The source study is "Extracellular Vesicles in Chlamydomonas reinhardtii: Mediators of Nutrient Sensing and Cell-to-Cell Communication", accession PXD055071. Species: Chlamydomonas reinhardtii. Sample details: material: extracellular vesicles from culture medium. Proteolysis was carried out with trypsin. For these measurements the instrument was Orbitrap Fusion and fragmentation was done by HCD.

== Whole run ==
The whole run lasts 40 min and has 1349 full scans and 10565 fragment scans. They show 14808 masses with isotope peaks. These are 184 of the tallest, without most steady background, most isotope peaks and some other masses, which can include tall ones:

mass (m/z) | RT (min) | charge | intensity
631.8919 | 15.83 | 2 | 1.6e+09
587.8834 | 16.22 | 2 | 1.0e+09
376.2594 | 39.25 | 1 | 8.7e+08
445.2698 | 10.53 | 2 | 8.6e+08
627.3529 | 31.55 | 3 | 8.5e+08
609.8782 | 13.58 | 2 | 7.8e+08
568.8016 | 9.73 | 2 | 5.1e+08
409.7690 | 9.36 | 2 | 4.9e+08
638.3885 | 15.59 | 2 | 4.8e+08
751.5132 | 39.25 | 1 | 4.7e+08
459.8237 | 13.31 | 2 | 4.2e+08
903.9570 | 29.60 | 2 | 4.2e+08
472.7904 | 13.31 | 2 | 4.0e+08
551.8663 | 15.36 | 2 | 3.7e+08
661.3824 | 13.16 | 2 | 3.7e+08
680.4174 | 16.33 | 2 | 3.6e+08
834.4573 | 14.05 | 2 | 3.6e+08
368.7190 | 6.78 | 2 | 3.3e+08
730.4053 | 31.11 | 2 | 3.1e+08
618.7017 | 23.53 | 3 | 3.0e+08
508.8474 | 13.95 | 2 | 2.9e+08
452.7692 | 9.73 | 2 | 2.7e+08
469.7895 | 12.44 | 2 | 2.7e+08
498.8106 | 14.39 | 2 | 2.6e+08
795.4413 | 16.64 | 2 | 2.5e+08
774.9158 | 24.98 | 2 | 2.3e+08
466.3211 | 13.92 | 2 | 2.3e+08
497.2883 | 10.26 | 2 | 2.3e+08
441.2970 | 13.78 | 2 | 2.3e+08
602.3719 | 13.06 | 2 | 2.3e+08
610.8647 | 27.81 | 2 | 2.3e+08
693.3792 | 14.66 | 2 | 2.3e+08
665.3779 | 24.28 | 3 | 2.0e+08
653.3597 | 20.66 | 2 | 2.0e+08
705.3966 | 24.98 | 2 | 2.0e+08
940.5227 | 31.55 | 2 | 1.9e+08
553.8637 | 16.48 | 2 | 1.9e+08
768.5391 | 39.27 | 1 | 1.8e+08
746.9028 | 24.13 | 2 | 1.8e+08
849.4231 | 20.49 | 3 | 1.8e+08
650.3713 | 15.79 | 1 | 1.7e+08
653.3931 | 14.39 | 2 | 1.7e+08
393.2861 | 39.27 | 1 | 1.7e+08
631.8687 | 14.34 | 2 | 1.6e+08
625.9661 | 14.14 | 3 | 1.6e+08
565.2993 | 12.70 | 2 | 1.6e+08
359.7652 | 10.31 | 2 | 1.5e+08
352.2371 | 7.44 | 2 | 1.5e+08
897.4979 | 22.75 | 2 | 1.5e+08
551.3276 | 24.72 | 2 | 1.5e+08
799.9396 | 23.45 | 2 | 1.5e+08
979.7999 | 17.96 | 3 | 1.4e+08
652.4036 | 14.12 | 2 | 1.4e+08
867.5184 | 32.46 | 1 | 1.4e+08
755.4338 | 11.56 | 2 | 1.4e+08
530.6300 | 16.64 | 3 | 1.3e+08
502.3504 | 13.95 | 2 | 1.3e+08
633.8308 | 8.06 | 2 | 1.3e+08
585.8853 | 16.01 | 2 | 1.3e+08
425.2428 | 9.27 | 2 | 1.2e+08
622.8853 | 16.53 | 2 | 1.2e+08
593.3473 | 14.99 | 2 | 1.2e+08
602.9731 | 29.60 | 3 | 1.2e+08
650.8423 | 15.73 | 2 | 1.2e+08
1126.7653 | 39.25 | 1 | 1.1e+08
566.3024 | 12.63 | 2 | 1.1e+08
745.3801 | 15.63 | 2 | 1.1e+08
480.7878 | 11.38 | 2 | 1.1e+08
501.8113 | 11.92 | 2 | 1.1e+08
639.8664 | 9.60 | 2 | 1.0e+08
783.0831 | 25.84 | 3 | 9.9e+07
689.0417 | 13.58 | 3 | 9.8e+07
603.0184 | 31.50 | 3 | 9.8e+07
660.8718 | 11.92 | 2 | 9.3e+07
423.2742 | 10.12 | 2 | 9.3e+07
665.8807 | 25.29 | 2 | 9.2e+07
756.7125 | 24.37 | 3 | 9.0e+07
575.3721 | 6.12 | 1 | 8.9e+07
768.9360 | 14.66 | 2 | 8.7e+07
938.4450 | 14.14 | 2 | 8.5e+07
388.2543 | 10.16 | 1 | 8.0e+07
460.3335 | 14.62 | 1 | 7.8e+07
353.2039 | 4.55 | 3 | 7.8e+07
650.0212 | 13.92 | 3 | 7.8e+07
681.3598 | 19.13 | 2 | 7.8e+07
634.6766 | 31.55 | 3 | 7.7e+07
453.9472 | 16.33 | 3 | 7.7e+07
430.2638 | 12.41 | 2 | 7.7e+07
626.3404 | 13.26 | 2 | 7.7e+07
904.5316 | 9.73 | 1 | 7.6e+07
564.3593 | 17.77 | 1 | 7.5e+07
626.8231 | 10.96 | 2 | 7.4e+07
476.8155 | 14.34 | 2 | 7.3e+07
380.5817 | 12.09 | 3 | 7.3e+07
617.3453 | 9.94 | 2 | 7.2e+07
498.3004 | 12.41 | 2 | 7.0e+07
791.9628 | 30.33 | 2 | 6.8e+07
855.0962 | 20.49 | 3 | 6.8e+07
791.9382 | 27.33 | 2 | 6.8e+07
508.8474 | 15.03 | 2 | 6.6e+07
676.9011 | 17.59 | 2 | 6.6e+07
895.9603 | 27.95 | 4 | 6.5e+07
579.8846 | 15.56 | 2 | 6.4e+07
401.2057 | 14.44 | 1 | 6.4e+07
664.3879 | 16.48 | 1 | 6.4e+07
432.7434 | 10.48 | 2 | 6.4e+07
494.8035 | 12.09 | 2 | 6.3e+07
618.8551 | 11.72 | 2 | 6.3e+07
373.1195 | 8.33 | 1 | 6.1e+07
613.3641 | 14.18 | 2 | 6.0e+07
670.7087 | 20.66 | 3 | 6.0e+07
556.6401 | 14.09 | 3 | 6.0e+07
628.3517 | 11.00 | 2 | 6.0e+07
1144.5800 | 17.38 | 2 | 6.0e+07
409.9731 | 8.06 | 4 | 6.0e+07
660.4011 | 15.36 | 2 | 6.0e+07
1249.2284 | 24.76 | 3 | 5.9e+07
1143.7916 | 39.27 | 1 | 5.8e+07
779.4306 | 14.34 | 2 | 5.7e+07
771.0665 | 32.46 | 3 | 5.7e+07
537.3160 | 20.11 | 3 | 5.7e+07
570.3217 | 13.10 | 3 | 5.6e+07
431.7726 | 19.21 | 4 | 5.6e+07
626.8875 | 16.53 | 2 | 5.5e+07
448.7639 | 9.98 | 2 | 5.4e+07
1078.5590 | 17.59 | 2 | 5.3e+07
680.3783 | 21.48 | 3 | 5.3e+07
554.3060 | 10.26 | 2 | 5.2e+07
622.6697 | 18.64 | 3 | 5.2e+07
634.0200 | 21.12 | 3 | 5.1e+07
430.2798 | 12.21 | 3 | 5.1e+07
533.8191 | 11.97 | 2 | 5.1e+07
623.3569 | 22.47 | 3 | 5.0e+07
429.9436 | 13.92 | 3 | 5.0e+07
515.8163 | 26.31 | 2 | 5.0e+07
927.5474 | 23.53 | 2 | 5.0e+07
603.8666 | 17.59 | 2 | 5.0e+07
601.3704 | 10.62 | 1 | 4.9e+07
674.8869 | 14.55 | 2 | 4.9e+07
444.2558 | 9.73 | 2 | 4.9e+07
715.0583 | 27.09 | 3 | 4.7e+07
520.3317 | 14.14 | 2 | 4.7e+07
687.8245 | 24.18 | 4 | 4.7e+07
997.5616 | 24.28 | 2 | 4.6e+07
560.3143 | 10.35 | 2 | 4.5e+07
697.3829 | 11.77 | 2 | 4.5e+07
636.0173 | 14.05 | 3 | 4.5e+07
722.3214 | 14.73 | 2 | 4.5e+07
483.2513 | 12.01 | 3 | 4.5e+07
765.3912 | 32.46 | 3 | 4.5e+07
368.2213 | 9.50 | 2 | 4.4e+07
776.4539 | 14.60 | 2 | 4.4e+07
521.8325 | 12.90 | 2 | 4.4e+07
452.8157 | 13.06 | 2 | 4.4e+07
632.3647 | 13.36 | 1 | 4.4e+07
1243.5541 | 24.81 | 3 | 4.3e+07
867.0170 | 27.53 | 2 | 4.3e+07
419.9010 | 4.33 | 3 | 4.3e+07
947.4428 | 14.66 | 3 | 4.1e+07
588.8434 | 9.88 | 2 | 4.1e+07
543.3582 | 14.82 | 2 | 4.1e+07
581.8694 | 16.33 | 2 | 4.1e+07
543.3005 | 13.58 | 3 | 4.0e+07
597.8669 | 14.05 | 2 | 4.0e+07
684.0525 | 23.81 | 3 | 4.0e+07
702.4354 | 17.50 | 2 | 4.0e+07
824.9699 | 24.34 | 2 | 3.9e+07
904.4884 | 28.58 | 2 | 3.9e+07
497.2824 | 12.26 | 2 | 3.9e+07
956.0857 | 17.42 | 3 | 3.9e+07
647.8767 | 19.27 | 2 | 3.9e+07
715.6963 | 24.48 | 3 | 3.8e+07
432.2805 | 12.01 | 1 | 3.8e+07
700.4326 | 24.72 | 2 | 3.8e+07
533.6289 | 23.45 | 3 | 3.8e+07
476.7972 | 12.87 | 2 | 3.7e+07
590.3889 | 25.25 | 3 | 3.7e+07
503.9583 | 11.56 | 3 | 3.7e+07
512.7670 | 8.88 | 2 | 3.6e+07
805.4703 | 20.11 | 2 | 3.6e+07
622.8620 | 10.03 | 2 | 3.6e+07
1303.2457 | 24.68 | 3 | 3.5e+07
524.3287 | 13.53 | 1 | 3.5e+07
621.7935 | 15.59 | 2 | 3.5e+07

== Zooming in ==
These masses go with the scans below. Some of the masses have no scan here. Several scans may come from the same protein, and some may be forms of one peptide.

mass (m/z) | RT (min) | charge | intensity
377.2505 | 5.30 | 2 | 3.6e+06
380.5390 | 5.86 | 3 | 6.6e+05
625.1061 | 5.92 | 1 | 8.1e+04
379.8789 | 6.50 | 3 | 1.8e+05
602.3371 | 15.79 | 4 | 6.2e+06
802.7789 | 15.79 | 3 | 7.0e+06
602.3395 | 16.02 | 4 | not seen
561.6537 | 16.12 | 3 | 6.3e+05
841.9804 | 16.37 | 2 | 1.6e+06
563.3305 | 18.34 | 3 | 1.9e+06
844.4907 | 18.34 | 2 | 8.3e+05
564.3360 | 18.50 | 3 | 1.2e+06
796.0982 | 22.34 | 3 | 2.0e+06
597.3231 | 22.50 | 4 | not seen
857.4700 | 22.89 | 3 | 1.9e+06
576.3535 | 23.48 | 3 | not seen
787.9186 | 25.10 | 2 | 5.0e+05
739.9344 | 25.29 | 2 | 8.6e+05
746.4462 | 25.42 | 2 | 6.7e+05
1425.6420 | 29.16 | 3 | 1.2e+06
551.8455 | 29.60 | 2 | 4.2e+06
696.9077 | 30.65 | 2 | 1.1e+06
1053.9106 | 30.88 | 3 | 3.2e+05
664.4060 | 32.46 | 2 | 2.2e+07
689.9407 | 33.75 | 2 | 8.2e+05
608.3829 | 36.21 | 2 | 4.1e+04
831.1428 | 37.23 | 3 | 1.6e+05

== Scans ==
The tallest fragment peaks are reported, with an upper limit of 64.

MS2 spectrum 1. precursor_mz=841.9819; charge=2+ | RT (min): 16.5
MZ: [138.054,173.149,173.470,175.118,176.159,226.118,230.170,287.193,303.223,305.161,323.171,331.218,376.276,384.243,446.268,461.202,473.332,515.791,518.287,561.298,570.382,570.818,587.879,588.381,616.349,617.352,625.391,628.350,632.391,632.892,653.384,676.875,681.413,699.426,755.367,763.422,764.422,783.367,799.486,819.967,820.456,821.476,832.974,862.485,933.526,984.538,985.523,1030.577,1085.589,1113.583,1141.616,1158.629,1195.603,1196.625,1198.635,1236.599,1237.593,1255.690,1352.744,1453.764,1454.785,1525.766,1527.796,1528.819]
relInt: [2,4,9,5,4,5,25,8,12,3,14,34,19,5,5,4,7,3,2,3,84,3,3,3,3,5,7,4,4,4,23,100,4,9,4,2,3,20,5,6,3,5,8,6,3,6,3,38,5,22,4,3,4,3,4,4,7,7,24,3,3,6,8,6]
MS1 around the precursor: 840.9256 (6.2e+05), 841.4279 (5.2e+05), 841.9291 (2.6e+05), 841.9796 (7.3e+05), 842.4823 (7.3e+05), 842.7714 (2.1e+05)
Fragment annotation: int(PQ) 226.118 | tag ion 230.170 | a1+ 303.223 | int(PPQ) 323.171 | b1+ 331.218 | y1+ 376.276 | int(PAYE) 461.202 | y2+ 473.332 | y7++ 515.791 | y3+ 570.382 | y8-H2O++ 570.818 | a4+ 625.391 | y9++ 628.350 | b4+ 653.384 | y10++ 676.875 | y4-H2O+ 681.413 | y4+ 699.426 | b6+ 821.476 | prec-H2O++ 832.974 | y5+ 862.485 | y6+ 933.526 | b7+ 984.538 | y7+ 1030.577 | a8+ 1085.589 | b8+ 1113.583 | y8-NH3+ 1141.616 | y8+ 1158.629 | y9+ 1255.690 | y10+ 1352.744
Likeliest peptide: [TMT6plex]-TPPQPAYEPPK[TMT6plex]
Chance of being right: 0.99
Lower-ranked matches: none in contention

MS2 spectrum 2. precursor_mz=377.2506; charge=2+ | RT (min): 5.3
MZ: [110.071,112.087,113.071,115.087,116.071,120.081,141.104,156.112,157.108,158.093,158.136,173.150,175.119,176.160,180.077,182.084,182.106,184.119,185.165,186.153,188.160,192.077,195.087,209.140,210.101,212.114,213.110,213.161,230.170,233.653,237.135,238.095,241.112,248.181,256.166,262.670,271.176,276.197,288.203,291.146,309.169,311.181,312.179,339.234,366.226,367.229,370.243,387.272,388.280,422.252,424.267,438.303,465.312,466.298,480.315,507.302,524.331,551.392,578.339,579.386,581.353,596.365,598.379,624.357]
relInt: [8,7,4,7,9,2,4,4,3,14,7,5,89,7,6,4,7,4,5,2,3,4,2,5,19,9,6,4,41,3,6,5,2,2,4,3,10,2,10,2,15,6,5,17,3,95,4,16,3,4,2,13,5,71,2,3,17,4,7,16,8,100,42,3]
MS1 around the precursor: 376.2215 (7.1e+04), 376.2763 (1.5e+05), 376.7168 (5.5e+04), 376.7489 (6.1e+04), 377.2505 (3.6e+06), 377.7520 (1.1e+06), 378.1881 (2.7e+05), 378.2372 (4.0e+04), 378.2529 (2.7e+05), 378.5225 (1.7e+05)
Fragment annotation: none made
Likeliest peptide: no confident match

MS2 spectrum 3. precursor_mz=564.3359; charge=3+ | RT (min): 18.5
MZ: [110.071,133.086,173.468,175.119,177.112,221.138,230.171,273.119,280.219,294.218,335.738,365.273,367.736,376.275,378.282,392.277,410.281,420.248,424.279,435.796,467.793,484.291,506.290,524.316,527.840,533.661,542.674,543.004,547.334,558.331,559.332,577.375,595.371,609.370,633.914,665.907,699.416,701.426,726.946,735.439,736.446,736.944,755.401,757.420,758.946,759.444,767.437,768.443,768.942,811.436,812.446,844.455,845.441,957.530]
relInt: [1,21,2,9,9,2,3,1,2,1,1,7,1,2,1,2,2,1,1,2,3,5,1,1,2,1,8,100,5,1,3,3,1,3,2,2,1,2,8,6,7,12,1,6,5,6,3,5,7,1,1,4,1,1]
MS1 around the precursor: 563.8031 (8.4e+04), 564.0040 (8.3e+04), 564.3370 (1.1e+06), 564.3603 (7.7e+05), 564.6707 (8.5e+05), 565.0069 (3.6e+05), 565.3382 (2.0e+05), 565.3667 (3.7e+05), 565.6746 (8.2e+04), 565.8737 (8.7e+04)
Fragment annotation: y1+ 175.119 | tag ion 230.171 | y2-NH3+ 273.119 | b1++ 294.218 | b2++ 367.736 | b3++ 424.279 | b4++ 467.793 | prec-CH4SO+++ 543.004 | prec-H2O+++ 558.331 | b7++ 609.370 | b8++ 665.907 | b9++ 701.426 | y7+ 757.420 | b10++ 758.946 | b10++ isotope 759.444 | y8+ 844.455 | y9+ 957.530
Likeliest peptide: [TMT6plex]-K[TMT6plex]M[Oxidation]ISPSVLADR
Chance of being right: 0.90
Lower-ranked matches: none in contention

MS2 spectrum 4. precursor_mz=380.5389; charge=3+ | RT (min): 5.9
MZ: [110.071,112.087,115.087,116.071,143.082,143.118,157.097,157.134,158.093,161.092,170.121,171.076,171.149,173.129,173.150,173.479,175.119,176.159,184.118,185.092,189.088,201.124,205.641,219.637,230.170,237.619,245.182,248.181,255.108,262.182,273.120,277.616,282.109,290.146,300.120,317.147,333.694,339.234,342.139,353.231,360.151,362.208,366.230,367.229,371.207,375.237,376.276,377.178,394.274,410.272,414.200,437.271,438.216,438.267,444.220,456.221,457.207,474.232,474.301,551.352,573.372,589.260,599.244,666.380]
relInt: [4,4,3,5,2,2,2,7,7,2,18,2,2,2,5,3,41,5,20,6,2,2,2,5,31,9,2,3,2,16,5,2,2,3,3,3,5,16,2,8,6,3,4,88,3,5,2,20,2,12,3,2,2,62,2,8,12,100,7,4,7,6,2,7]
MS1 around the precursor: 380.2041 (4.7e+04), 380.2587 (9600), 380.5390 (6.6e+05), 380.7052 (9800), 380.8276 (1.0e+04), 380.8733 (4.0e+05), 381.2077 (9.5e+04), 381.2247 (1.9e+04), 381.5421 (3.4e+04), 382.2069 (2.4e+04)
Fragment annotation: H immonium 110.071 | R-NH3 immonium 112.087 | int(PS-CO) 157.097 | y1-NH3+ 158.093 | y1+ 175.119 | b1++ 184.118 | int(PS) 185.092 | b2++ 219.637 | tag ion 230.170 | y4++ 237.619 | y2-NH3+ 273.120 | int(DPS-H2O) 282.109 | y2+ 290.146 | int(DPS) 300.120 | b4++ 333.694 | a1+ 339.234 | y3-NH3+ 360.151 | b1+ 367.229 | y3+ 377.178 | a2+ 410.272 | b2+ 438.267 | y4-H2O+ 456.221 | y4-NH3+ 457.207 | y4+ 474.232 | b3+ 551.352 | y5+ 589.260 | b4+ 666.380
Likeliest peptide: [TMT6plex]-HAIDPSDR
Chance of being right: 0.95
Lower-ranked matches: none in contention

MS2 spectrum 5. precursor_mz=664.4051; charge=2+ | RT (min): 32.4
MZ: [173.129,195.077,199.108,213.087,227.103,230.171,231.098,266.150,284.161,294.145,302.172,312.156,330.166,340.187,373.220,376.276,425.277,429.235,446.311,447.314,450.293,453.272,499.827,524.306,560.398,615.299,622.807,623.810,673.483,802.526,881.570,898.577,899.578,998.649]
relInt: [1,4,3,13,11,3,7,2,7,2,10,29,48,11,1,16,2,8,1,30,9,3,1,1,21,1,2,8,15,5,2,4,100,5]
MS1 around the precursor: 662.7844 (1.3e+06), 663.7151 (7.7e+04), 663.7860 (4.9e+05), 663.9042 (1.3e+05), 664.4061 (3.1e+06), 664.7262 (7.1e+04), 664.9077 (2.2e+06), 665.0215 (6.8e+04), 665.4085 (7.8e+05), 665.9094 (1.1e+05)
Fragment annotation: int(PE-CO) 199.108 | b2-H2O+ 213.087 | int(PE) 227.103 | tag ion 230.171 | b2+ 231.098 | a3+ 302.172 | b3-H2O+ 312.156 | b3+ 330.166 | int(PEL) 340.187 | y1+ 376.276 | b4+ 429.235 | y2+ 447.314 | y6++ 450.293 | int(PELL) 453.272 | y7++ 499.827 | int(PELLA) 524.306 | y3+ 560.398 | y4+ 673.483 | y5+ 802.526 | y6-H2O+ 881.570 | y6+ 899.578 | y7+ 998.649
Likeliest peptide: [Acetyl]-STVVPELLAK[TMT6plex]
Chance of being right: 0.99
Lower-ranked matches: none in contention

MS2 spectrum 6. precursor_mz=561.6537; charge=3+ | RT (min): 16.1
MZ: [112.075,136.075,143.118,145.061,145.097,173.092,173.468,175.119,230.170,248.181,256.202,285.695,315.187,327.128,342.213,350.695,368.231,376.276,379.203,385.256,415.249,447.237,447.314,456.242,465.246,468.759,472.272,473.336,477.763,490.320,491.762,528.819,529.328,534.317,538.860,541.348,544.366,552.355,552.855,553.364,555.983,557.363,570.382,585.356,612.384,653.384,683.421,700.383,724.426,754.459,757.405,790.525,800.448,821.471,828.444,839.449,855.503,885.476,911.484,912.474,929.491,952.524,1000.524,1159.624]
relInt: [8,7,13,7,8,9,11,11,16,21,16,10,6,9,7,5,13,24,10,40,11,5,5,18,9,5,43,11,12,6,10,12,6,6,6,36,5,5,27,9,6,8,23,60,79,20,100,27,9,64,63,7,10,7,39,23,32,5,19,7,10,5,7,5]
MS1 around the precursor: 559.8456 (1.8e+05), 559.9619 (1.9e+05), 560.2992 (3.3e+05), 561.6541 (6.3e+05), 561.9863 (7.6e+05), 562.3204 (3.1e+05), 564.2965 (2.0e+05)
Fragment annotation: Y immonium 136.075 | tag ion 230.170 | y3++ 285.695 | y1+ 376.276 | prec-NH3+++ 555.983 | y3+ 570.382 | b4+ 653.384 | b6+ 821.471
Likeliest peptide: [TMT6plex]-TPPQPAYEPPK[TMT6plex]
Chance of being right: 0.40
Lower-ranked matches: none in contention

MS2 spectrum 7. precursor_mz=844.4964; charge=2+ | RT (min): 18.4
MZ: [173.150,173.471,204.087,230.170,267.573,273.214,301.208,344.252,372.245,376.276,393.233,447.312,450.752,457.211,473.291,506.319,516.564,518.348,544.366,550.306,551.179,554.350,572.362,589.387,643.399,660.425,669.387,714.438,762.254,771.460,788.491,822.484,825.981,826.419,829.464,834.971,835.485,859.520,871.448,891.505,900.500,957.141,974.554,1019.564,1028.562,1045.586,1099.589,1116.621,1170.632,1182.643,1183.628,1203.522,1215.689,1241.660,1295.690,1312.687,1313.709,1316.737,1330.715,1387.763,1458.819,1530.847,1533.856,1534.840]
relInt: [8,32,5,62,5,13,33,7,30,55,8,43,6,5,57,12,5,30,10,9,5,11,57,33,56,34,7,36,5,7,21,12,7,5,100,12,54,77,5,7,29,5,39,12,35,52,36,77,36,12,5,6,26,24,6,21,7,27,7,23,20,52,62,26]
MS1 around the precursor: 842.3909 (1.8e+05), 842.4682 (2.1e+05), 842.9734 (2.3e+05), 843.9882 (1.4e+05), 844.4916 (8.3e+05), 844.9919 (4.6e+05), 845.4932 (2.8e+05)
Fragment annotation: tag ion 230.170 | a1+ 273.214 | b1+ 301.208 | a2+ 344.252 | b2+ 372.245 | y1+ 376.276 | y2+ 447.312 | b3+ 473.291 | y3+ 518.348 | a4+ 544.366 | y10-NH3++ 550.306 | b4-H2O+ 554.350 | b4+ 572.362 | y4+ 589.387 | b5+ 643.399 | y5+ 660.425 | b6+ 714.438 | y6-NH3+ 771.460 | y6+ 788.491 | b7+ 829.464 | prec-H2O++ 835.485 | y7+ 859.520 | b8+ 900.500 | y8+ 974.554 | b9+ 1028.562 | y9+ 1045.586 | b10+ 1099.589 | y10+ 1116.621 | b11+ 1170.632 | y11+ 1215.689 | b12+ 1241.660 | b13-NH3+ 1295.690 | y12+ 1316.737 | y13+ 1387.763
Likeliest peptide: [TMT6plex]-AATVAADAQAAAAK[TMT6plex]
Chance of being right: 0.90
Lower-ranked matches: none in contention

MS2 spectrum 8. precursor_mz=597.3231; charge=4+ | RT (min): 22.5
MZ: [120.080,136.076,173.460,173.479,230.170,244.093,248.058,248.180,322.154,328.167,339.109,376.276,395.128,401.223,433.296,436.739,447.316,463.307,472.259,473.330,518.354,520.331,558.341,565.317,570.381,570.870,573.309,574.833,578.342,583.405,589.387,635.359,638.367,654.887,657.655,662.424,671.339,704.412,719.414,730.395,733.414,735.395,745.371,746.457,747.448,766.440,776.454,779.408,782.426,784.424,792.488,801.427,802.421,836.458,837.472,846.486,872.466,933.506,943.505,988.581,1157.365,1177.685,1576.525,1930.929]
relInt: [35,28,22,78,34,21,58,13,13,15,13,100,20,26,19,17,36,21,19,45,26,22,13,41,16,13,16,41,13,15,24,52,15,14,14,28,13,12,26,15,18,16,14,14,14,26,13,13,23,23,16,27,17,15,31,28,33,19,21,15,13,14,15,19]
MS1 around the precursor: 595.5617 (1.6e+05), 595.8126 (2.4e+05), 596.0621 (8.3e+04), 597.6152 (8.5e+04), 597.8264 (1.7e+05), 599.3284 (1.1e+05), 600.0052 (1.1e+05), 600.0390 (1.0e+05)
Fragment annotation: tag ion 230.170 | y1+ 376.276 | y2+ 447.316 | y3+ 518.354 | y4+ 589.387 | y5+ 704.412 | b5+ 730.395 | y16-H2O++ 784.424 | b6+ 801.427 | y7+ 846.486 | b7+ 872.466 | b8+ 943.505
Likeliest peptide: [TMT6plex]-AQETAAAAAGQAQAAAADAAAK[TMT6plex]
Chance of being right: 0.99
Lower-ranked matches: none in contention

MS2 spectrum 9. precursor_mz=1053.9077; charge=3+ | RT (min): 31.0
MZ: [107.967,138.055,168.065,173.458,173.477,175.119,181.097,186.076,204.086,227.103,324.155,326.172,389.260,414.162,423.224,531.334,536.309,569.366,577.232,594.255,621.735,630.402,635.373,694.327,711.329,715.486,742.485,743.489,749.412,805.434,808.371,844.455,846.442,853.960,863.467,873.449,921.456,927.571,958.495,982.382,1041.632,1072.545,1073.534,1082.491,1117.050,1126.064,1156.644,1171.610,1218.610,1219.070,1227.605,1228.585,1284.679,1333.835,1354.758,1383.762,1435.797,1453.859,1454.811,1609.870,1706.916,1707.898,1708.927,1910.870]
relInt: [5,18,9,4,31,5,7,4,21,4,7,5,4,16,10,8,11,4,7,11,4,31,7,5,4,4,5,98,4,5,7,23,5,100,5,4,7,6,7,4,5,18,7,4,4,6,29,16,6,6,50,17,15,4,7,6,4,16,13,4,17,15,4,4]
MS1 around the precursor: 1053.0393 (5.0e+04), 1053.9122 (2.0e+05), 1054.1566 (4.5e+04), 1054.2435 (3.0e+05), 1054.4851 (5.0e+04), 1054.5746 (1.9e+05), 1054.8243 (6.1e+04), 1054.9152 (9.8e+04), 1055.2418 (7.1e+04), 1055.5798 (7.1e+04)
Fragment annotation: y1+ 175.119 | int(PE) 227.103 | int(PPE) 324.155 | int(PEV) 326.172 | int(PSND) 414.162 | int(VPPE) 423.224 | b3+ 531.334 | int(PPEVI) 536.309 | b4+ 630.402 | b5+ 743.489 | y15++ 805.434 | y8+ 844.455 | y16++ 853.960 | b7+ 927.571 | y9+ 958.495 | b8+ 1041.632 | y10+ 1072.545 | b9+ 1156.644 | y11+ 1171.610 | y12+ 1284.679 | b11+ 1354.758 | y13+ 1383.762 | b12-H2O+ 1435.797 | y15+ 1609.870 | y16+ 1706.916
Likeliest peptide: [TMT6plex]-VTTVIPSNDPTVPPEVIVNNPATGETIR
Chance of being right: 0.99
Lower-ranked matches: none in contention

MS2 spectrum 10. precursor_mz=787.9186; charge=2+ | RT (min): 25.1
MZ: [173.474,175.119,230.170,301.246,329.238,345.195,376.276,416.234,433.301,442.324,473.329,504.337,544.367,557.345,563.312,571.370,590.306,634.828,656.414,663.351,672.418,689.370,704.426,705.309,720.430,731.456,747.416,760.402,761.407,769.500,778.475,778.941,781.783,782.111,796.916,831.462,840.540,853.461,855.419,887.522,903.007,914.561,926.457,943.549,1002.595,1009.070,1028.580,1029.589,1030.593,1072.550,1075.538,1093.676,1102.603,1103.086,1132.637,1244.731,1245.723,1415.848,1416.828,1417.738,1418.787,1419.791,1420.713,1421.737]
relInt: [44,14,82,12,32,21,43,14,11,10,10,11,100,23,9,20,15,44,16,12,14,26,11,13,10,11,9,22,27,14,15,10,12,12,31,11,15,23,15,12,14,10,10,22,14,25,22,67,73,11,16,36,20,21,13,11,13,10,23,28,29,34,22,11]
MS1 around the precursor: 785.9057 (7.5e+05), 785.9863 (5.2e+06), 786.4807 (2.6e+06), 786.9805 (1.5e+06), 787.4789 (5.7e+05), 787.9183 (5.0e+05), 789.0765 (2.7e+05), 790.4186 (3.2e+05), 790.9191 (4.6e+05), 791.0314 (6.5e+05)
Fragment annotation: tag ion 230.170 | y1+ 376.276 | b2+ 416.234 | b3+ 563.312 | y4+ 720.430 | y5-H2O+ 831.462 | b5+ 855.419 | b6+ 926.457
Likeliest peptide: [TMT6plex]-GEFYEALC[Carbamidomethyl]K[TMT6plex]
Chance of being right: 0.90
Lower-ranked matches: none in contention

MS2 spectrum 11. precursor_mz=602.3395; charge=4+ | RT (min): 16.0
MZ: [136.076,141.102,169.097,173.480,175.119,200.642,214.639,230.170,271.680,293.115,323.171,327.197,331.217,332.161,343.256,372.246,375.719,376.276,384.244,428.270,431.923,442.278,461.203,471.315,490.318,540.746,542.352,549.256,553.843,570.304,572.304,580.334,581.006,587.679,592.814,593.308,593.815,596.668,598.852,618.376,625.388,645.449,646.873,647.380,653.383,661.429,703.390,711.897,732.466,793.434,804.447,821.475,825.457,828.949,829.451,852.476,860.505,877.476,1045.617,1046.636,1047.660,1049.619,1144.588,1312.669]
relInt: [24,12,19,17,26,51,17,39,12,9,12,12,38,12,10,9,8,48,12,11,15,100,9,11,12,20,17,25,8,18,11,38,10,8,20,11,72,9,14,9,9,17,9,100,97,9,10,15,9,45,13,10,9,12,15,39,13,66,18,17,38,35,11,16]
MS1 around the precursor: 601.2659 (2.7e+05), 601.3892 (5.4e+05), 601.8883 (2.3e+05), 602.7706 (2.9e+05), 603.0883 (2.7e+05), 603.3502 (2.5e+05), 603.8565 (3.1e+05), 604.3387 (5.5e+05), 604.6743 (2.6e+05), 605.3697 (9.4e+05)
Against scan 1, this peptide measures about 723.38 Da heavier. Shared peaks include scan 1's b1+, b4+ and b6+. Shifted by that mass, divided by the ion's charge: scan 1's y7++ to 877.476 (y14++ here).
Fragment annotation: Y immonium 136.076 | int(PA-CO) 141.102 | int(PA) 169.097 | y1+ 175.119 | tag ion 230.170 | int(YE) 293.115 | int(PPQ) 323.171 | b1+ 331.217 | int(PAY) 332.161 | b2+ 428.270 | y10+++ 431.923 | y4+ 442.278 | int(PAYE) 461.203 | y9++ 598.852 | a4+ 625.388 | y10++ 647.380 | b4+ 653.383 | y11-NH3++ 703.390 | y11++ 711.897 | y12++ 793.434 | b6-NH3+ 804.447 | b6+ 821.475 | y13++ 828.949 | y13++ isotope 829.451 | b12-H2O++ 852.476 | y14++ 877.476
Likeliest peptide: [TMT6plex]-TPPQPAYEPPK[TMT6plex]GQDPAVR
Chance of being right: 0.90
Lower-ranked matches: none in contention

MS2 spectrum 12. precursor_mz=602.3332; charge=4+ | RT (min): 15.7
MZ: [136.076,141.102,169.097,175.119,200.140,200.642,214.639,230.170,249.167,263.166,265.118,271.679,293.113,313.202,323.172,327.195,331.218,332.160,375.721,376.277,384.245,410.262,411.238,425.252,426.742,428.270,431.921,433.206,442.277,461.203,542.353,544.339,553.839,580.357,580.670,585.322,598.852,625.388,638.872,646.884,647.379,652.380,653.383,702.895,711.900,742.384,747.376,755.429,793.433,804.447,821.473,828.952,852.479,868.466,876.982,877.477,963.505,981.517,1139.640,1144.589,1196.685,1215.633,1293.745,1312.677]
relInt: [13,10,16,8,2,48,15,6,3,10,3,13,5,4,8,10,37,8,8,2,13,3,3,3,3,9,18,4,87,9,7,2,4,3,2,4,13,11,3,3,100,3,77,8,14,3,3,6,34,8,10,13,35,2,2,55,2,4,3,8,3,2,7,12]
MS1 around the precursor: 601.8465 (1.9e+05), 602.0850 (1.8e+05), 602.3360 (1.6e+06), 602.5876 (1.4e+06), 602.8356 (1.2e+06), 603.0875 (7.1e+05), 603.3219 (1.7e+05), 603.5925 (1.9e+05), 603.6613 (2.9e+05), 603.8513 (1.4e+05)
The same precursor as scan 11 and at about the same time. Shared peaks include that scan's y4+, y9++, y10++, y10+++, y11++, y12++, y13++ and y14++.
Fragment annotation: Y immonium 136.076 | int(PA-CO) 141.102 | int(PA) 169.097 | y1+ 175.119 | tag ion 230.170 | int(YE-CO) 265.118 | int(YE) 293.113 | int(PPQ) 323.172 | b1+ 331.218 | int(PAY) 332.160 | b2-H2O+ 410.262 | y4-NH3+ 425.252 | b2+ 428.270 | y10+++ 431.921 | y4+ 442.277 | int(PAYE) 461.203 | y14+++ 585.322 | y9++ 598.852 | a4+ 625.388 | y10++ 647.379 | b4+ 653.383 | y11-H2O++ 702.895 | y11++ 711.900 | y7+ 742.384 | int(PK[TMT6plex]GQD) 755.429 | y12++ 793.433 | b6-NH3+ 804.447 | b6+ 821.473 | y13++ 828.952 | b12-H2O++ 852.479 | y14-H2O++ 868.466 | y14++ 877.477 | y16-NH3++ 981.517 | y10+ 1293.745
Likeliest peptide: [TMT6plex]-TPPQPAYEPPK[TMT6plex]GQDPAVR
Chance of being right: 0.99
Lower-ranked matches: none in contention

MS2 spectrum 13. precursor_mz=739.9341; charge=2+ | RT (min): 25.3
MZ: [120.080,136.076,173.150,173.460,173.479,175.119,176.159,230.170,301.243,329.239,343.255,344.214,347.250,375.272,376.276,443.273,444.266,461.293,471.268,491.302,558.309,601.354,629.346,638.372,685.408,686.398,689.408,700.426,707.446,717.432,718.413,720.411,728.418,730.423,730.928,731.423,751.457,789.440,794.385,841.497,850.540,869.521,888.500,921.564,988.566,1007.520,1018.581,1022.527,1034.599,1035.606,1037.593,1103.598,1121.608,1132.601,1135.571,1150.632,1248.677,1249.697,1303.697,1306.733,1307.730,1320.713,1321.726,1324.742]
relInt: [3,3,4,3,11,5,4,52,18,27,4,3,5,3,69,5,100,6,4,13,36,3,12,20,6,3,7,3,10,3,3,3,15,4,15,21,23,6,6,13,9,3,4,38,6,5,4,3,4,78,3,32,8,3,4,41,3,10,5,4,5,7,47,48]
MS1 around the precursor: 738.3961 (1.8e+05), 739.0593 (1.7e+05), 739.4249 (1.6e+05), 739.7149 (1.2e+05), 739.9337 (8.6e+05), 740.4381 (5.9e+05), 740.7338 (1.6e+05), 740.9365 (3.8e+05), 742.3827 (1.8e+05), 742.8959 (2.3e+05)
Fragment annotation: F immonium 120.080 | tag ion 230.170 | a1+ 301.243 | b1+ 329.239 | y1+ 376.276 | b2+ 444.266 | y2+ 491.302 | b3+ 558.309 | a4+ 601.354 | b4+ 629.346 | y3+ 638.372 | b5+ 728.418 | prec-H2O++ 730.928 | prec-NH3++ 731.423 | y4+ 751.457 | b6+ 841.497 | y6+ 921.564 | b7+ 988.566 | y7-NH3+ 1018.581 | y7+ 1035.606 | b8+ 1103.598 | y8+ 1150.632
Likeliest peptide: [TMT6plex]-VN[Deamidated]NAVLFDK[TMT6plex]
Chance of being right: 0.95
Lower-ranked matches: none in contention

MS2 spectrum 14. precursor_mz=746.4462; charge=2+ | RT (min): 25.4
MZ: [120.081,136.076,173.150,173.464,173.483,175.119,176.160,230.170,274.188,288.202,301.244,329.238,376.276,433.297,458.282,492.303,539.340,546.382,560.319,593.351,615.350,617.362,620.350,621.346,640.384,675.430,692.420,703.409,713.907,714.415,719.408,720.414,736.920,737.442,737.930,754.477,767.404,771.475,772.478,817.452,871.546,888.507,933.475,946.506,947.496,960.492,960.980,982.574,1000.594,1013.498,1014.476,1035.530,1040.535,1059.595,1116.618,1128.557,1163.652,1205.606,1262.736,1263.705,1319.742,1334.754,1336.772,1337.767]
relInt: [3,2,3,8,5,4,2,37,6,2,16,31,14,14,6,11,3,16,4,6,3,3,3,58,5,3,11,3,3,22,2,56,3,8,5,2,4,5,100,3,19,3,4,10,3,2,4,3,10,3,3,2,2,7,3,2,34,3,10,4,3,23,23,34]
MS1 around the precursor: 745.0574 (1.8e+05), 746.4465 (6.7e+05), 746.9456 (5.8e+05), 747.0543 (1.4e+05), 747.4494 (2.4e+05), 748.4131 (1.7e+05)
Fragment annotation: Y immonium 136.076 | tag ion 230.170 | a1+ 301.244 | b1+ 329.238 | y1+ 376.276 | y2+ 433.297 | b2+ 492.303 | y3+ 546.382 | a3+ 593.351 | b3+ 621.346 | y4+ 675.430 | a4+ 692.420 | b4+ 720.414 | prec-H2O++ 737.442 | prec-NH3++ 737.930 | y5+ 772.478 | y6+ 871.546 | b6+ 946.506 | y7-H2O+ 982.574 | y7+ 1000.594 | b7+ 1059.595 | b8+ 1116.618 | y8+ 1163.652
Likeliest peptide: [TMT6plex]-VYEVPELGK[TMT6plex]
Chance of being right: 0.99
Lower-ranked matches: none in contention

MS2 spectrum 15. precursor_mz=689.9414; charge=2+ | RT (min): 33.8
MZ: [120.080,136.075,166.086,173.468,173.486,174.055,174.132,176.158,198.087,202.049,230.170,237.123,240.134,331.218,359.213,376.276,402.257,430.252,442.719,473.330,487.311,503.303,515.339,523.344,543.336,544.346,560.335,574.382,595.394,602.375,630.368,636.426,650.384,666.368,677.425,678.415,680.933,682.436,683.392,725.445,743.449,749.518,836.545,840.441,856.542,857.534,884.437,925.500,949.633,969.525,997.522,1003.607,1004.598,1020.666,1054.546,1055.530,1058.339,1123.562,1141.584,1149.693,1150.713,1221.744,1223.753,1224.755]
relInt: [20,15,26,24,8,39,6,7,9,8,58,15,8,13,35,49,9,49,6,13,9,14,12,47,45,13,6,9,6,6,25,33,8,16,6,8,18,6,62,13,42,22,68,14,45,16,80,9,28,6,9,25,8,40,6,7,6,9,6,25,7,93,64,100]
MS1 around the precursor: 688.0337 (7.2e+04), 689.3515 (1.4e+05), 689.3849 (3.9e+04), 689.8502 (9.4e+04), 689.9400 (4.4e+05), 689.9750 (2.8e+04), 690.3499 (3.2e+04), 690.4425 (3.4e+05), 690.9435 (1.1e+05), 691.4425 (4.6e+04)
Fragment annotation: F immonium 120.080 | tag ion 230.170 | a1+ 331.218 | b1+ 359.213 | y1+ 376.276 | a2+ 402.257 | b2+ 430.252 | a3+ 515.339 | y2+ 523.344 | b3+ 543.336 | a4+ 602.375 | b4+ 630.368 | y3+ 636.426 | prec-H2O++ 680.933 | b5-H2O+ 725.445 | b5+ 743.449 | y4+ 749.518 | y5+ 836.545 | b6+ 856.542 | y6+ 949.633 | b7+ 1003.607 | y7+ 1020.666
Likeliest peptide: [TMT6plex]-EAISLLFK[TMT6plex]
Chance of being right: 0.99
Lower-ranked matches: none in contention

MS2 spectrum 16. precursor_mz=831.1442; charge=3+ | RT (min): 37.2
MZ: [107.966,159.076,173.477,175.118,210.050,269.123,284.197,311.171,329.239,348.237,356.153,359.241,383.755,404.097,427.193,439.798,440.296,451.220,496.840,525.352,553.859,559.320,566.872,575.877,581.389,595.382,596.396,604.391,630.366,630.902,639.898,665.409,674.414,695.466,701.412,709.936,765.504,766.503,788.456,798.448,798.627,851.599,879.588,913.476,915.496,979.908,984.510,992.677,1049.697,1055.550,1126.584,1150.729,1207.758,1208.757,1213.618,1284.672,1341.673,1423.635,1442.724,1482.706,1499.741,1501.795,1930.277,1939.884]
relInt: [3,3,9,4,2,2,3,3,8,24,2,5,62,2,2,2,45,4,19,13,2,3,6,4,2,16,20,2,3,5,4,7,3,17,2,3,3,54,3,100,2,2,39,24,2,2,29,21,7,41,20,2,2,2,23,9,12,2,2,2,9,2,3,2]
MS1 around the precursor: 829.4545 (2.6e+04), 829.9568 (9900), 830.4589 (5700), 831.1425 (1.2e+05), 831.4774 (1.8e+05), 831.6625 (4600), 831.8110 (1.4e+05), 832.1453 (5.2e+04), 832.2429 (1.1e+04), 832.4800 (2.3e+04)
Fragment annotation: int(GT) 159.076 | y1+ 175.118 | int(VAL) 284.197 | int(PAAA) 311.171 | b1+ 329.239 | y3+ 359.241 | y5+ 559.320 | b4+ 596.396 | y6+ 630.366 | b5+ 695.466 | b6+ 766.503 | y8+ 798.448 | b7+ 879.588 | y9+ 913.476 | y10+ 984.510 | b8+ 992.677 | b9+ 1049.697 | y11+ 1055.550 | y12+ 1126.584 | b10+ 1150.729 | b11+ 1207.758 | b11+ isotope 1208.757 | y13+ 1213.618 | y14+ 1284.672 | y15+ 1341.673 | y16+ 1442.724 | y17-NH3+ 1482.706 | y17+ 1499.741
Likeliest peptide: [TMT6plex]-VPAVVALLGTGASAAADPAAAEALR
Chance of being right: 0.99
Lower-ranked matches: none in contention

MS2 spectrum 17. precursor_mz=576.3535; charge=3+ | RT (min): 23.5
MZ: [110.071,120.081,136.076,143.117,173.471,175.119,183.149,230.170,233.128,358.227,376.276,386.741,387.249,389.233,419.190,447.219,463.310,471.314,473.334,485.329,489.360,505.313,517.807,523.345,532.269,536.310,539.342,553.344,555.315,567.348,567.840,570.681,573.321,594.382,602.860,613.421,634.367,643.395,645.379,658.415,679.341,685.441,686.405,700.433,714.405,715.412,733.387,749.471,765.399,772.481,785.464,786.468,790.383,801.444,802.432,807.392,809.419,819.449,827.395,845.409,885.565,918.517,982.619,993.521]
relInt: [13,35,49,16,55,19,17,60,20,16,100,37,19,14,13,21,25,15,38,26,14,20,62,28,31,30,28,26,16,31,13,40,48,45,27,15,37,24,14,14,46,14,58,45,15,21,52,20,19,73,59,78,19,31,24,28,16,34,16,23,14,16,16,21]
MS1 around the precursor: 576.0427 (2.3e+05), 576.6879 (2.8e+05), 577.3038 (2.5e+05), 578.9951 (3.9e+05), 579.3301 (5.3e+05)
Fragment annotation: F immonium 120.081 | tag ion 230.170 | y1+ 376.276 | b3++ 387.249 | b5++ 517.807 | y2+ 523.345 | b6++ 567.348 | prec-NH3+++ 570.681 | y3+ 594.382 | b7++ 602.860
Likeliest peptide: [TMT6plex]-K[TMT6plex]GEFNVAFK[TMT6plex]
Chance of being right: 0.60
Lower-ranked matches: none in contention

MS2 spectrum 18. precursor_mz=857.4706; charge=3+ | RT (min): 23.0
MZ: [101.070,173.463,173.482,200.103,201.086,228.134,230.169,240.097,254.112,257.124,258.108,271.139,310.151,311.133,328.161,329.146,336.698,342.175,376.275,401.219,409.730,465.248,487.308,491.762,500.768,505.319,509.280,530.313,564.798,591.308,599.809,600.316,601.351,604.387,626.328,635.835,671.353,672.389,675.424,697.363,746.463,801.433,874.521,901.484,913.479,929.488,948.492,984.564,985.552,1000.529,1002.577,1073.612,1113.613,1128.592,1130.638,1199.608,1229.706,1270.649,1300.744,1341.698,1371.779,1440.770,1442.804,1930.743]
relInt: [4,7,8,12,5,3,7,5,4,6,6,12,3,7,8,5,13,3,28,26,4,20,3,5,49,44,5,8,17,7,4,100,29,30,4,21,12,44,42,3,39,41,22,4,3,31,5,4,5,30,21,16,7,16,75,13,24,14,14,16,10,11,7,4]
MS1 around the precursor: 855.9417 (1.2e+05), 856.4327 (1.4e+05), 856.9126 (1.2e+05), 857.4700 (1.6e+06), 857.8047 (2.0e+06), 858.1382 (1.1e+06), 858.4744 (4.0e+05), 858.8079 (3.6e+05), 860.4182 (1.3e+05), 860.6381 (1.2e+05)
Fragment annotation: Q immonium 101.070 | int(QA) 200.103 | int(AE) 201.086 | int(AVG) 228.134 | tag ion 230.169 | int(EQ-H2O) 240.097 | int(QQ) 257.124 | int(EQ) 258.108 | int(AQA) 271.139 | int(AEQ-H2O) 311.133 | int(QAQ) 328.161 | int(AEQ) 329.146 | int(AQAA) 342.175 | y1+ 376.275 | y2-H2O+ 487.308 | y2+ 505.319 | b4+ 530.313 | b5+ 601.351 | y3+ 604.387 | b6+ 672.389 | y4+ 675.424 | y5+ 746.463 | b7+ 801.433 | y6+ 874.521 | b8+ 929.488 | y7-H2O+ 984.564 | y7-NH3+ 985.552 | b9+ 1000.529 | y7+ 1002.577 | y8+ 1073.612 | y9-NH3+ 1113.613 | b10+ 1128.592 | y9+ 1130.638 | y10+ 1229.706 | b12+ 1270.649 | y11+ 1300.744 | b13+ 1341.698 | y12+ 1371.779 | b14+ 1440.770
Likeliest peptide: [TMT6plex]-AASAAAEQAQAAAVGAQQAAVEK[TMT6plex]
Chance of being right: 0.99
Lower-ranked matches: none in contention

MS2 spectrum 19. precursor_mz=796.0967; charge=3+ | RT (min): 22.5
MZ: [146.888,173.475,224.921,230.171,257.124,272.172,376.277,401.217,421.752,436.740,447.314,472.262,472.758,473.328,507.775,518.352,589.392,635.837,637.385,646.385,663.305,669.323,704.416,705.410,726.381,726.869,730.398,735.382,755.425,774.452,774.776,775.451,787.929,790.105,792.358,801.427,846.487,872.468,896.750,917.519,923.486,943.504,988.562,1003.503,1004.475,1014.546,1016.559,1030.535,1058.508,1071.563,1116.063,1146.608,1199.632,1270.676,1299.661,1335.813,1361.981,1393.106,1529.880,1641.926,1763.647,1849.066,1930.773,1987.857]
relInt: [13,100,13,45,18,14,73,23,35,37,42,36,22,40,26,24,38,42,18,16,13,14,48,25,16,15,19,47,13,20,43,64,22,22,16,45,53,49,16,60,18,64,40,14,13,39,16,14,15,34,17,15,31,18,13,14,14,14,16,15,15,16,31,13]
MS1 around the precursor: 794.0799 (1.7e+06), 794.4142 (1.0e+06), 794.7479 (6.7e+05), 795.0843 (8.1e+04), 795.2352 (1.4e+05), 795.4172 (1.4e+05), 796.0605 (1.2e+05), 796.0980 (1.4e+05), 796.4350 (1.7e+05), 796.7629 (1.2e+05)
Same neutral mass as scan 8, at another charge and at about the same time. Shared peaks include that scan's b7+, b8+, y1+, y2+, y3+, y4+, y5+ and y7+.
Fragment annotation: tag ion 230.171 | int(AGQ) 257.124 | y1+ 376.277 | y2+ 447.314 | y3+ 518.352 | y4+ 589.392 | y5+ 704.416 | b5+ 730.398 | y6+ 775.451 | prec-H2O+++ 790.105 | b6+ 801.427 | y7+ 846.487 | b7+ 872.468 | y8+ 917.519 | b8+ 943.504 | y9+ 988.562 | b9+ 1014.546 | b10+ 1071.563 | b11+ 1199.632 | b12+ 1270.676
Likeliest peptide: [TMT6plex]-AQETAAAAAGQAQAAAADAAAK[TMT6plex]
Chance of being right: 0.99
Lower-ranked matches: none in contention

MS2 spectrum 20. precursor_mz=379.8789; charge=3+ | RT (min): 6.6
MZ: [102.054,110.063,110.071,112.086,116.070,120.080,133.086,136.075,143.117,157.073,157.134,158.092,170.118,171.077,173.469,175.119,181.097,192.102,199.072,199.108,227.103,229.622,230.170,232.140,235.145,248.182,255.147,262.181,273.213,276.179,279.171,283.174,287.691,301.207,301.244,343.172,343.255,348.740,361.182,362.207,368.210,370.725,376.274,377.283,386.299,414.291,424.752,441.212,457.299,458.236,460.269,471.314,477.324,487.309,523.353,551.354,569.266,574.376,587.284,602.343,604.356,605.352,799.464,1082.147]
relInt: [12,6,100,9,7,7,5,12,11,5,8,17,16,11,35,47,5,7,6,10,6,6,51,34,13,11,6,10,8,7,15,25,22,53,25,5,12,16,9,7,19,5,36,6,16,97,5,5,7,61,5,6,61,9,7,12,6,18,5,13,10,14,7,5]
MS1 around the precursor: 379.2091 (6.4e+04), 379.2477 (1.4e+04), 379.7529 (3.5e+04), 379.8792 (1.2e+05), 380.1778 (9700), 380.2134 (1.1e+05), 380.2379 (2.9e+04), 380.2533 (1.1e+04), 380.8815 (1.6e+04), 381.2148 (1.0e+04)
Fragment annotation: E immonium 102.054 | H immonium 110.071 | R-NH3 immonium 112.086 | y1-NH3+ 158.092 | y1+ 175.119 | y3++ 181.097 | int(EP-CO) 199.108 | int(EP) 227.103 | y4++ 229.622 | tag ion 230.170 | y2+ 232.140 | a1+ 273.213 | b3++ 276.179 | b1+ 301.207 | y3-H2O+ 343.172 | y3+ 361.182 | a2+ 386.299 | b2+ 414.291 | y4-NH3+ 441.212 | y4+ 458.236 | a3+ 523.353 | b3+ 551.354 | y5-H2O+ 569.266 | y5+ 587.284
Likeliest peptide: [TMT6plex]-ALHEPEGR
Chance of being right: 0.98
Lower-ranked matches: none in contention

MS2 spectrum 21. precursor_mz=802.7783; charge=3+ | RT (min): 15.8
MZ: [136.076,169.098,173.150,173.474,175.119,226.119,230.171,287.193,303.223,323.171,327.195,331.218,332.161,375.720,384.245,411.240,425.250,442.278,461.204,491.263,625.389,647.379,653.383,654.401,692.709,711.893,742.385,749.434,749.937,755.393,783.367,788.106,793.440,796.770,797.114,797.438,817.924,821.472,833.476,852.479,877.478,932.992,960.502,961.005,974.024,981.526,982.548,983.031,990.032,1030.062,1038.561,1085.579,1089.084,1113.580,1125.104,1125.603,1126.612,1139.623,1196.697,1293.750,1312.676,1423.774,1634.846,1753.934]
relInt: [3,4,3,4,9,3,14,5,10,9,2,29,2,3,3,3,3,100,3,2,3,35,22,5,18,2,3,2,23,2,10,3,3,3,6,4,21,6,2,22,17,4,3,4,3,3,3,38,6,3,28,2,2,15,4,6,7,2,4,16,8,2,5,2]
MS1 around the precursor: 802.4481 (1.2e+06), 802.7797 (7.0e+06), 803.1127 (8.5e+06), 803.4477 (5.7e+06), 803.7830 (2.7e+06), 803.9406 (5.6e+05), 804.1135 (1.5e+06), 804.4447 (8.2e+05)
Same neutral mass as scan 12, in a different charge state and at about the same time. Shared peaks include that scan's b6+, y1+, y4+, y7+, y10+, y10++, y11++ and y14++.
Fragment annotation: Y immonium 136.076 | int(PA) 169.098 | y1+ 175.119 | int(PQ) 226.119 | tag ion 230.171 | a1+ 303.223 | int(PPQ) 323.171 | b1+ 331.218 | int(PAY) 332.161 | y4-NH3+ 425.250 | y4+ 442.278 | int(PAYE) 461.204 | int(PPQPA) 491.263 | a4+ 625.389 | y10++ 647.379 | b4+ 653.383 | y17+++ 692.709 | y11++ 711.893 | y7+ 742.385 | prec-H2O+++ 796.770 | b6+ 821.472 | b12-H2O++ 852.479 | y14++ 877.478 | y15-NH3++ 932.992 | b14-H2O++ 974.024 | y16-NH3++ 981.526 | b14++ 983.031 | y16++ 990.032 | y17++ 1038.561 | a8+ 1085.579 | b8+ 1113.580 | y9+ 1196.697 | y10+ 1293.750 | y14+ 1753.934
Likeliest peptide: [TMT6plex]-TPPQPAYEPPK[TMT6plex]GQDPAVR
Chance of being right: 0.99
Lower-ranked matches: none in contention

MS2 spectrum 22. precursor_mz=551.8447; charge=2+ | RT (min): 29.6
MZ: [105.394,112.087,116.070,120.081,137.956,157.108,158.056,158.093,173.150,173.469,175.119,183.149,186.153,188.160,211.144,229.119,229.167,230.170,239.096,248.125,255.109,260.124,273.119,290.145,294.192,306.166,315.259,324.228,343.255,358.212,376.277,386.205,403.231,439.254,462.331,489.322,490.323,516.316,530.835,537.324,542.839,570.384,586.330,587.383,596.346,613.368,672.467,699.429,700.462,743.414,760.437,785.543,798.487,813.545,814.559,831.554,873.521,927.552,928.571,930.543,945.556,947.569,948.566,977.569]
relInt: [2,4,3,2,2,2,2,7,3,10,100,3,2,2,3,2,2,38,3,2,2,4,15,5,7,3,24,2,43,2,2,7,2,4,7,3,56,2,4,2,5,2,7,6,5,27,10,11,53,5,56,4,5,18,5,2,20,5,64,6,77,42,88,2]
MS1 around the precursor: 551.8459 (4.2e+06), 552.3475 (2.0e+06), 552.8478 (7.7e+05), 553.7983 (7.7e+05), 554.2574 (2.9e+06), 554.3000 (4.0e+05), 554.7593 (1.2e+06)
Fragment annotation: R-NH3 immonium 112.087 | F immonium 120.081 | y1-H2O+ 157.108 | y1-NH3+ 158.093 | y1+ 175.119 | int(PI-CO) 183.149 | int(PI) 211.144 | int(ID) 229.119 | tag ion 230.170 | y2-NH3+ 273.119 | y2+ 290.145 | a1+ 315.259 | int(PII) 324.228 | b1+ 343.255 | int(FPI) 358.212 | y3-NH3+ 386.205 | y3+ 403.231 | int(PIID) 439.254 | a2+ 462.331 | b2+ 490.323 | y4+ 516.316 | prec-H2O++ 542.839 | b3+ 587.383 | y5-NH3+ 596.346 | y5+ 613.368 | a4+ 672.467 | b4+ 700.462 | y6-NH3+ 743.414 | y6+ 760.437 | b5+ 813.545 | b6+ 928.571
Likeliest peptide: [TMT6plex]-IFPIIDR
Chance of being right: 0.99
Lower-ranked matches: none in contention

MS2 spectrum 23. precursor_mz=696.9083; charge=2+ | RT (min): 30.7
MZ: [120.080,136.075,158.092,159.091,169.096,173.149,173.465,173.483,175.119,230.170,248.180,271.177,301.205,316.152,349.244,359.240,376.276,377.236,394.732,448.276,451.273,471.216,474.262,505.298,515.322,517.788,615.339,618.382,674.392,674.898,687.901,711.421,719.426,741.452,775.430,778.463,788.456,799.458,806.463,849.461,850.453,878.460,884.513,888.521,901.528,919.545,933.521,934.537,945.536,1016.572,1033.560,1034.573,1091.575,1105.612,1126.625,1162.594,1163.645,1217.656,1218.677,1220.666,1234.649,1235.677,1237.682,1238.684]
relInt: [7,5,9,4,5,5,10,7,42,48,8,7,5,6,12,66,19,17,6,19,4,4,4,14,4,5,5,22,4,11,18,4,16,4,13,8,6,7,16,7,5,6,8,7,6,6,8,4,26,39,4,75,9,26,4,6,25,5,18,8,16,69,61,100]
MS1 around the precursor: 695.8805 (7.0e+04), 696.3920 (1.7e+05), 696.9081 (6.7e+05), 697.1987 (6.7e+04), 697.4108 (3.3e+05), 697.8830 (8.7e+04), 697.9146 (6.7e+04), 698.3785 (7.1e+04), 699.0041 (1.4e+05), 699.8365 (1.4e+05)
Fragment annotation: F immonium 120.080 | y1-NH3+ 158.092 | y1+ 175.119 | tag ion 230.170 | y2-NH3+ 271.177 | int(SLD) 316.152 | a1+ 349.244 | y3+ 359.240 | b1+ 377.236 | b2+ 448.276 | y4+ 474.262 | b3+ 505.298 | b4+ 618.382 | y6+ 674.392 | prec-H2O++ 687.901 | b5+ 719.426 | y7+ 775.430 | a6+ 778.463 | b6-H2O+ 788.456 | b6+ 806.463 | y8+ 888.521 | b7-H2O+ 901.528 | b7+ 919.545 | y9+ 945.536 | y10+ 1016.572 | b8+ 1034.573 | b9+ 1105.612 | b10+ 1218.677
Likeliest peptide: [TMT6plex]-FAGITSLDALR
Chance of being right: 0.99
Lower-ranked matches: none in contention

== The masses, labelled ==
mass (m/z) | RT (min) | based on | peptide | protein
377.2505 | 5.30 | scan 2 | unknown | -
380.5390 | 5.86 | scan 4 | [TMT6plex]-HAIDPSDR | Choice-of-anchor I domain-containing protein (A8JGF3)
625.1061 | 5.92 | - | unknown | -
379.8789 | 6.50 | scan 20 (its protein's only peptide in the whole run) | [TMT6plex]-ALHEPEGR | NAD(P)-binding domain-containing protein (A0A2K3D072) (rests on one peptide)
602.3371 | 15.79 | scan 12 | [TMT6plex]-TPPQPAYEPPK[TMT6plex]GQDPAVR | Uncharacterized protein (A8ISB6)
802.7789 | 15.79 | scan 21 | [TMT6plex]-TPPQPAYEPPK[TMT6plex]GQDPAVR | Uncharacterized protein (A8ISB6)
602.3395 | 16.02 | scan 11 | [TMT6plex]-TPPQPAYEPPK[TMT6plex]GQDPAVR | Uncharacterized protein (A8ISB6)
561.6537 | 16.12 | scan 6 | [TMT6plex]-TPPQPAYEPPK[TMT6plex] (only a guess) | Uncharacterized protein (A8ISB6), if the peptide is right
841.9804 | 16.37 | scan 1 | [TMT6plex]-TPPQPAYEPPK[TMT6plex] | Uncharacterized protein (A8ISB6)
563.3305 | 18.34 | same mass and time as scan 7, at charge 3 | [TMT6plex]-AATVAADAQAAAAK[TMT6plex] | ADP-ribosylglycohydrolase (A0A2K3D8I0)
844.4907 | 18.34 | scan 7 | [TMT6plex]-AATVAADAQAAAAK[TMT6plex] | ADP-ribosylglycohydrolase (A0A2K3D8I0)
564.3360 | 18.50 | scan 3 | [TMT6plex]-K[TMT6plex]M[Oxidation]ISPSVLADR | 40S ribosomal protein S25 (A8IZ36)
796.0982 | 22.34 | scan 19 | [TMT6plex]-AQETAAAAAGQAQAAAADAAAK[TMT6plex] | ADP-ribosylglycohydrolase (A0A2K3D8I0)
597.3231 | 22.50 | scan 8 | [TMT6plex]-AQETAAAAAGQAQAAAADAAAK[TMT6plex] | ADP-ribosylglycohydrolase (A0A2K3D8I0)
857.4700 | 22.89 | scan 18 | [TMT6plex]-AASAAAEQAQAAAVGAQQAAVEK[TMT6plex] | ADP-ribosylglycohydrolase (A0A2K3D8I0)
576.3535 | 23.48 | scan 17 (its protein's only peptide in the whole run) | [TMT6plex]-K[TMT6plex]GEFNVAFK[TMT6plex] (uncertain) | Bardet-biedl syndrome 7 protein (A0A2K3E7K9), if the peptide is right (rests on one peptide)
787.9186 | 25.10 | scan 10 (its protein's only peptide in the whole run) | [TMT6plex]-GEFYEALC[Carbamidomethyl]K[TMT6plex] | NADH:ubiquinone reductase (non-electrogenic) (A0A2K3CNE3) (rests on one peptide)
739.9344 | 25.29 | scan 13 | [TMT6plex]-VN[Deamidated]NAVLFDK[TMT6plex] | 40S ribosomal protein S25 (A8IZ36)
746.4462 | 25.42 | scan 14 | [TMT6plex]-VYEVPELGK[TMT6plex] | adhE
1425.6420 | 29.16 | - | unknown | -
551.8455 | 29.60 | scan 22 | [TMT6plex]-IFPIIDR | MDR-like ABC transporter (A0A2K3CQM8)
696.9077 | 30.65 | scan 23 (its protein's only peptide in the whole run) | [TMT6plex]-FAGITSLDALR | ATP phosphoribosyltransferase (A0A2K3DFM2) (rests on one peptide)
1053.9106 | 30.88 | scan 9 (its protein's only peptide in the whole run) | [TMT6plex]-VTTVIPSNDPTVPPEVIVNNPATGETIR | Centromere protein J C-terminal domain-containing protein (A0A2K3DR82) (rests on one peptide)
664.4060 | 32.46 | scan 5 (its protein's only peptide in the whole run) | [Acetyl]-STVVPELLAK[TMT6plex] | 60S ribosomal protein L7 (A0A2K3D598) (rests on one peptide)
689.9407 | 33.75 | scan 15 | [TMT6plex]-EAISLLFK[TMT6plex] | adhE
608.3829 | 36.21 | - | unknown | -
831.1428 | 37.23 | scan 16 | [TMT6plex]-VPAVVALLGTGASAAADPAAAEALR | ADP-ribosylglycohydrolase (A0A2K3D8I0)

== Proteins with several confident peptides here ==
- Scans 1, 11, 12 and 21: 2 peptides of Uncharacterized protein (CHLRE_16g685700v5, A8ISB6). These scans cover residues 195-212 of its 216 residues. Scan 6 may belong here too.
- Scans 3 and 13: 2 peptides of 40S ribosomal protein S25 (CHLRE_08g382500v5, A8IZ36). These scans cover residues 36-44 and 58-68 of its 107 residues.
- Scans 7, 8, 16, 18 and 19: 4 peptides of ADP-ribosylglycohydrolase (CHLRE_11g477950v5, A0A2K3D8I0). These scans cover residues 143-167, 464-477, 575-597 and 830-851 of its 1011 residues.
- Scans 14 and 15: 2 peptides of alcohol dehydrogenase (adhE, Q1RS84). These scans cover residues 654-662 and 751-758 of its 954 residues.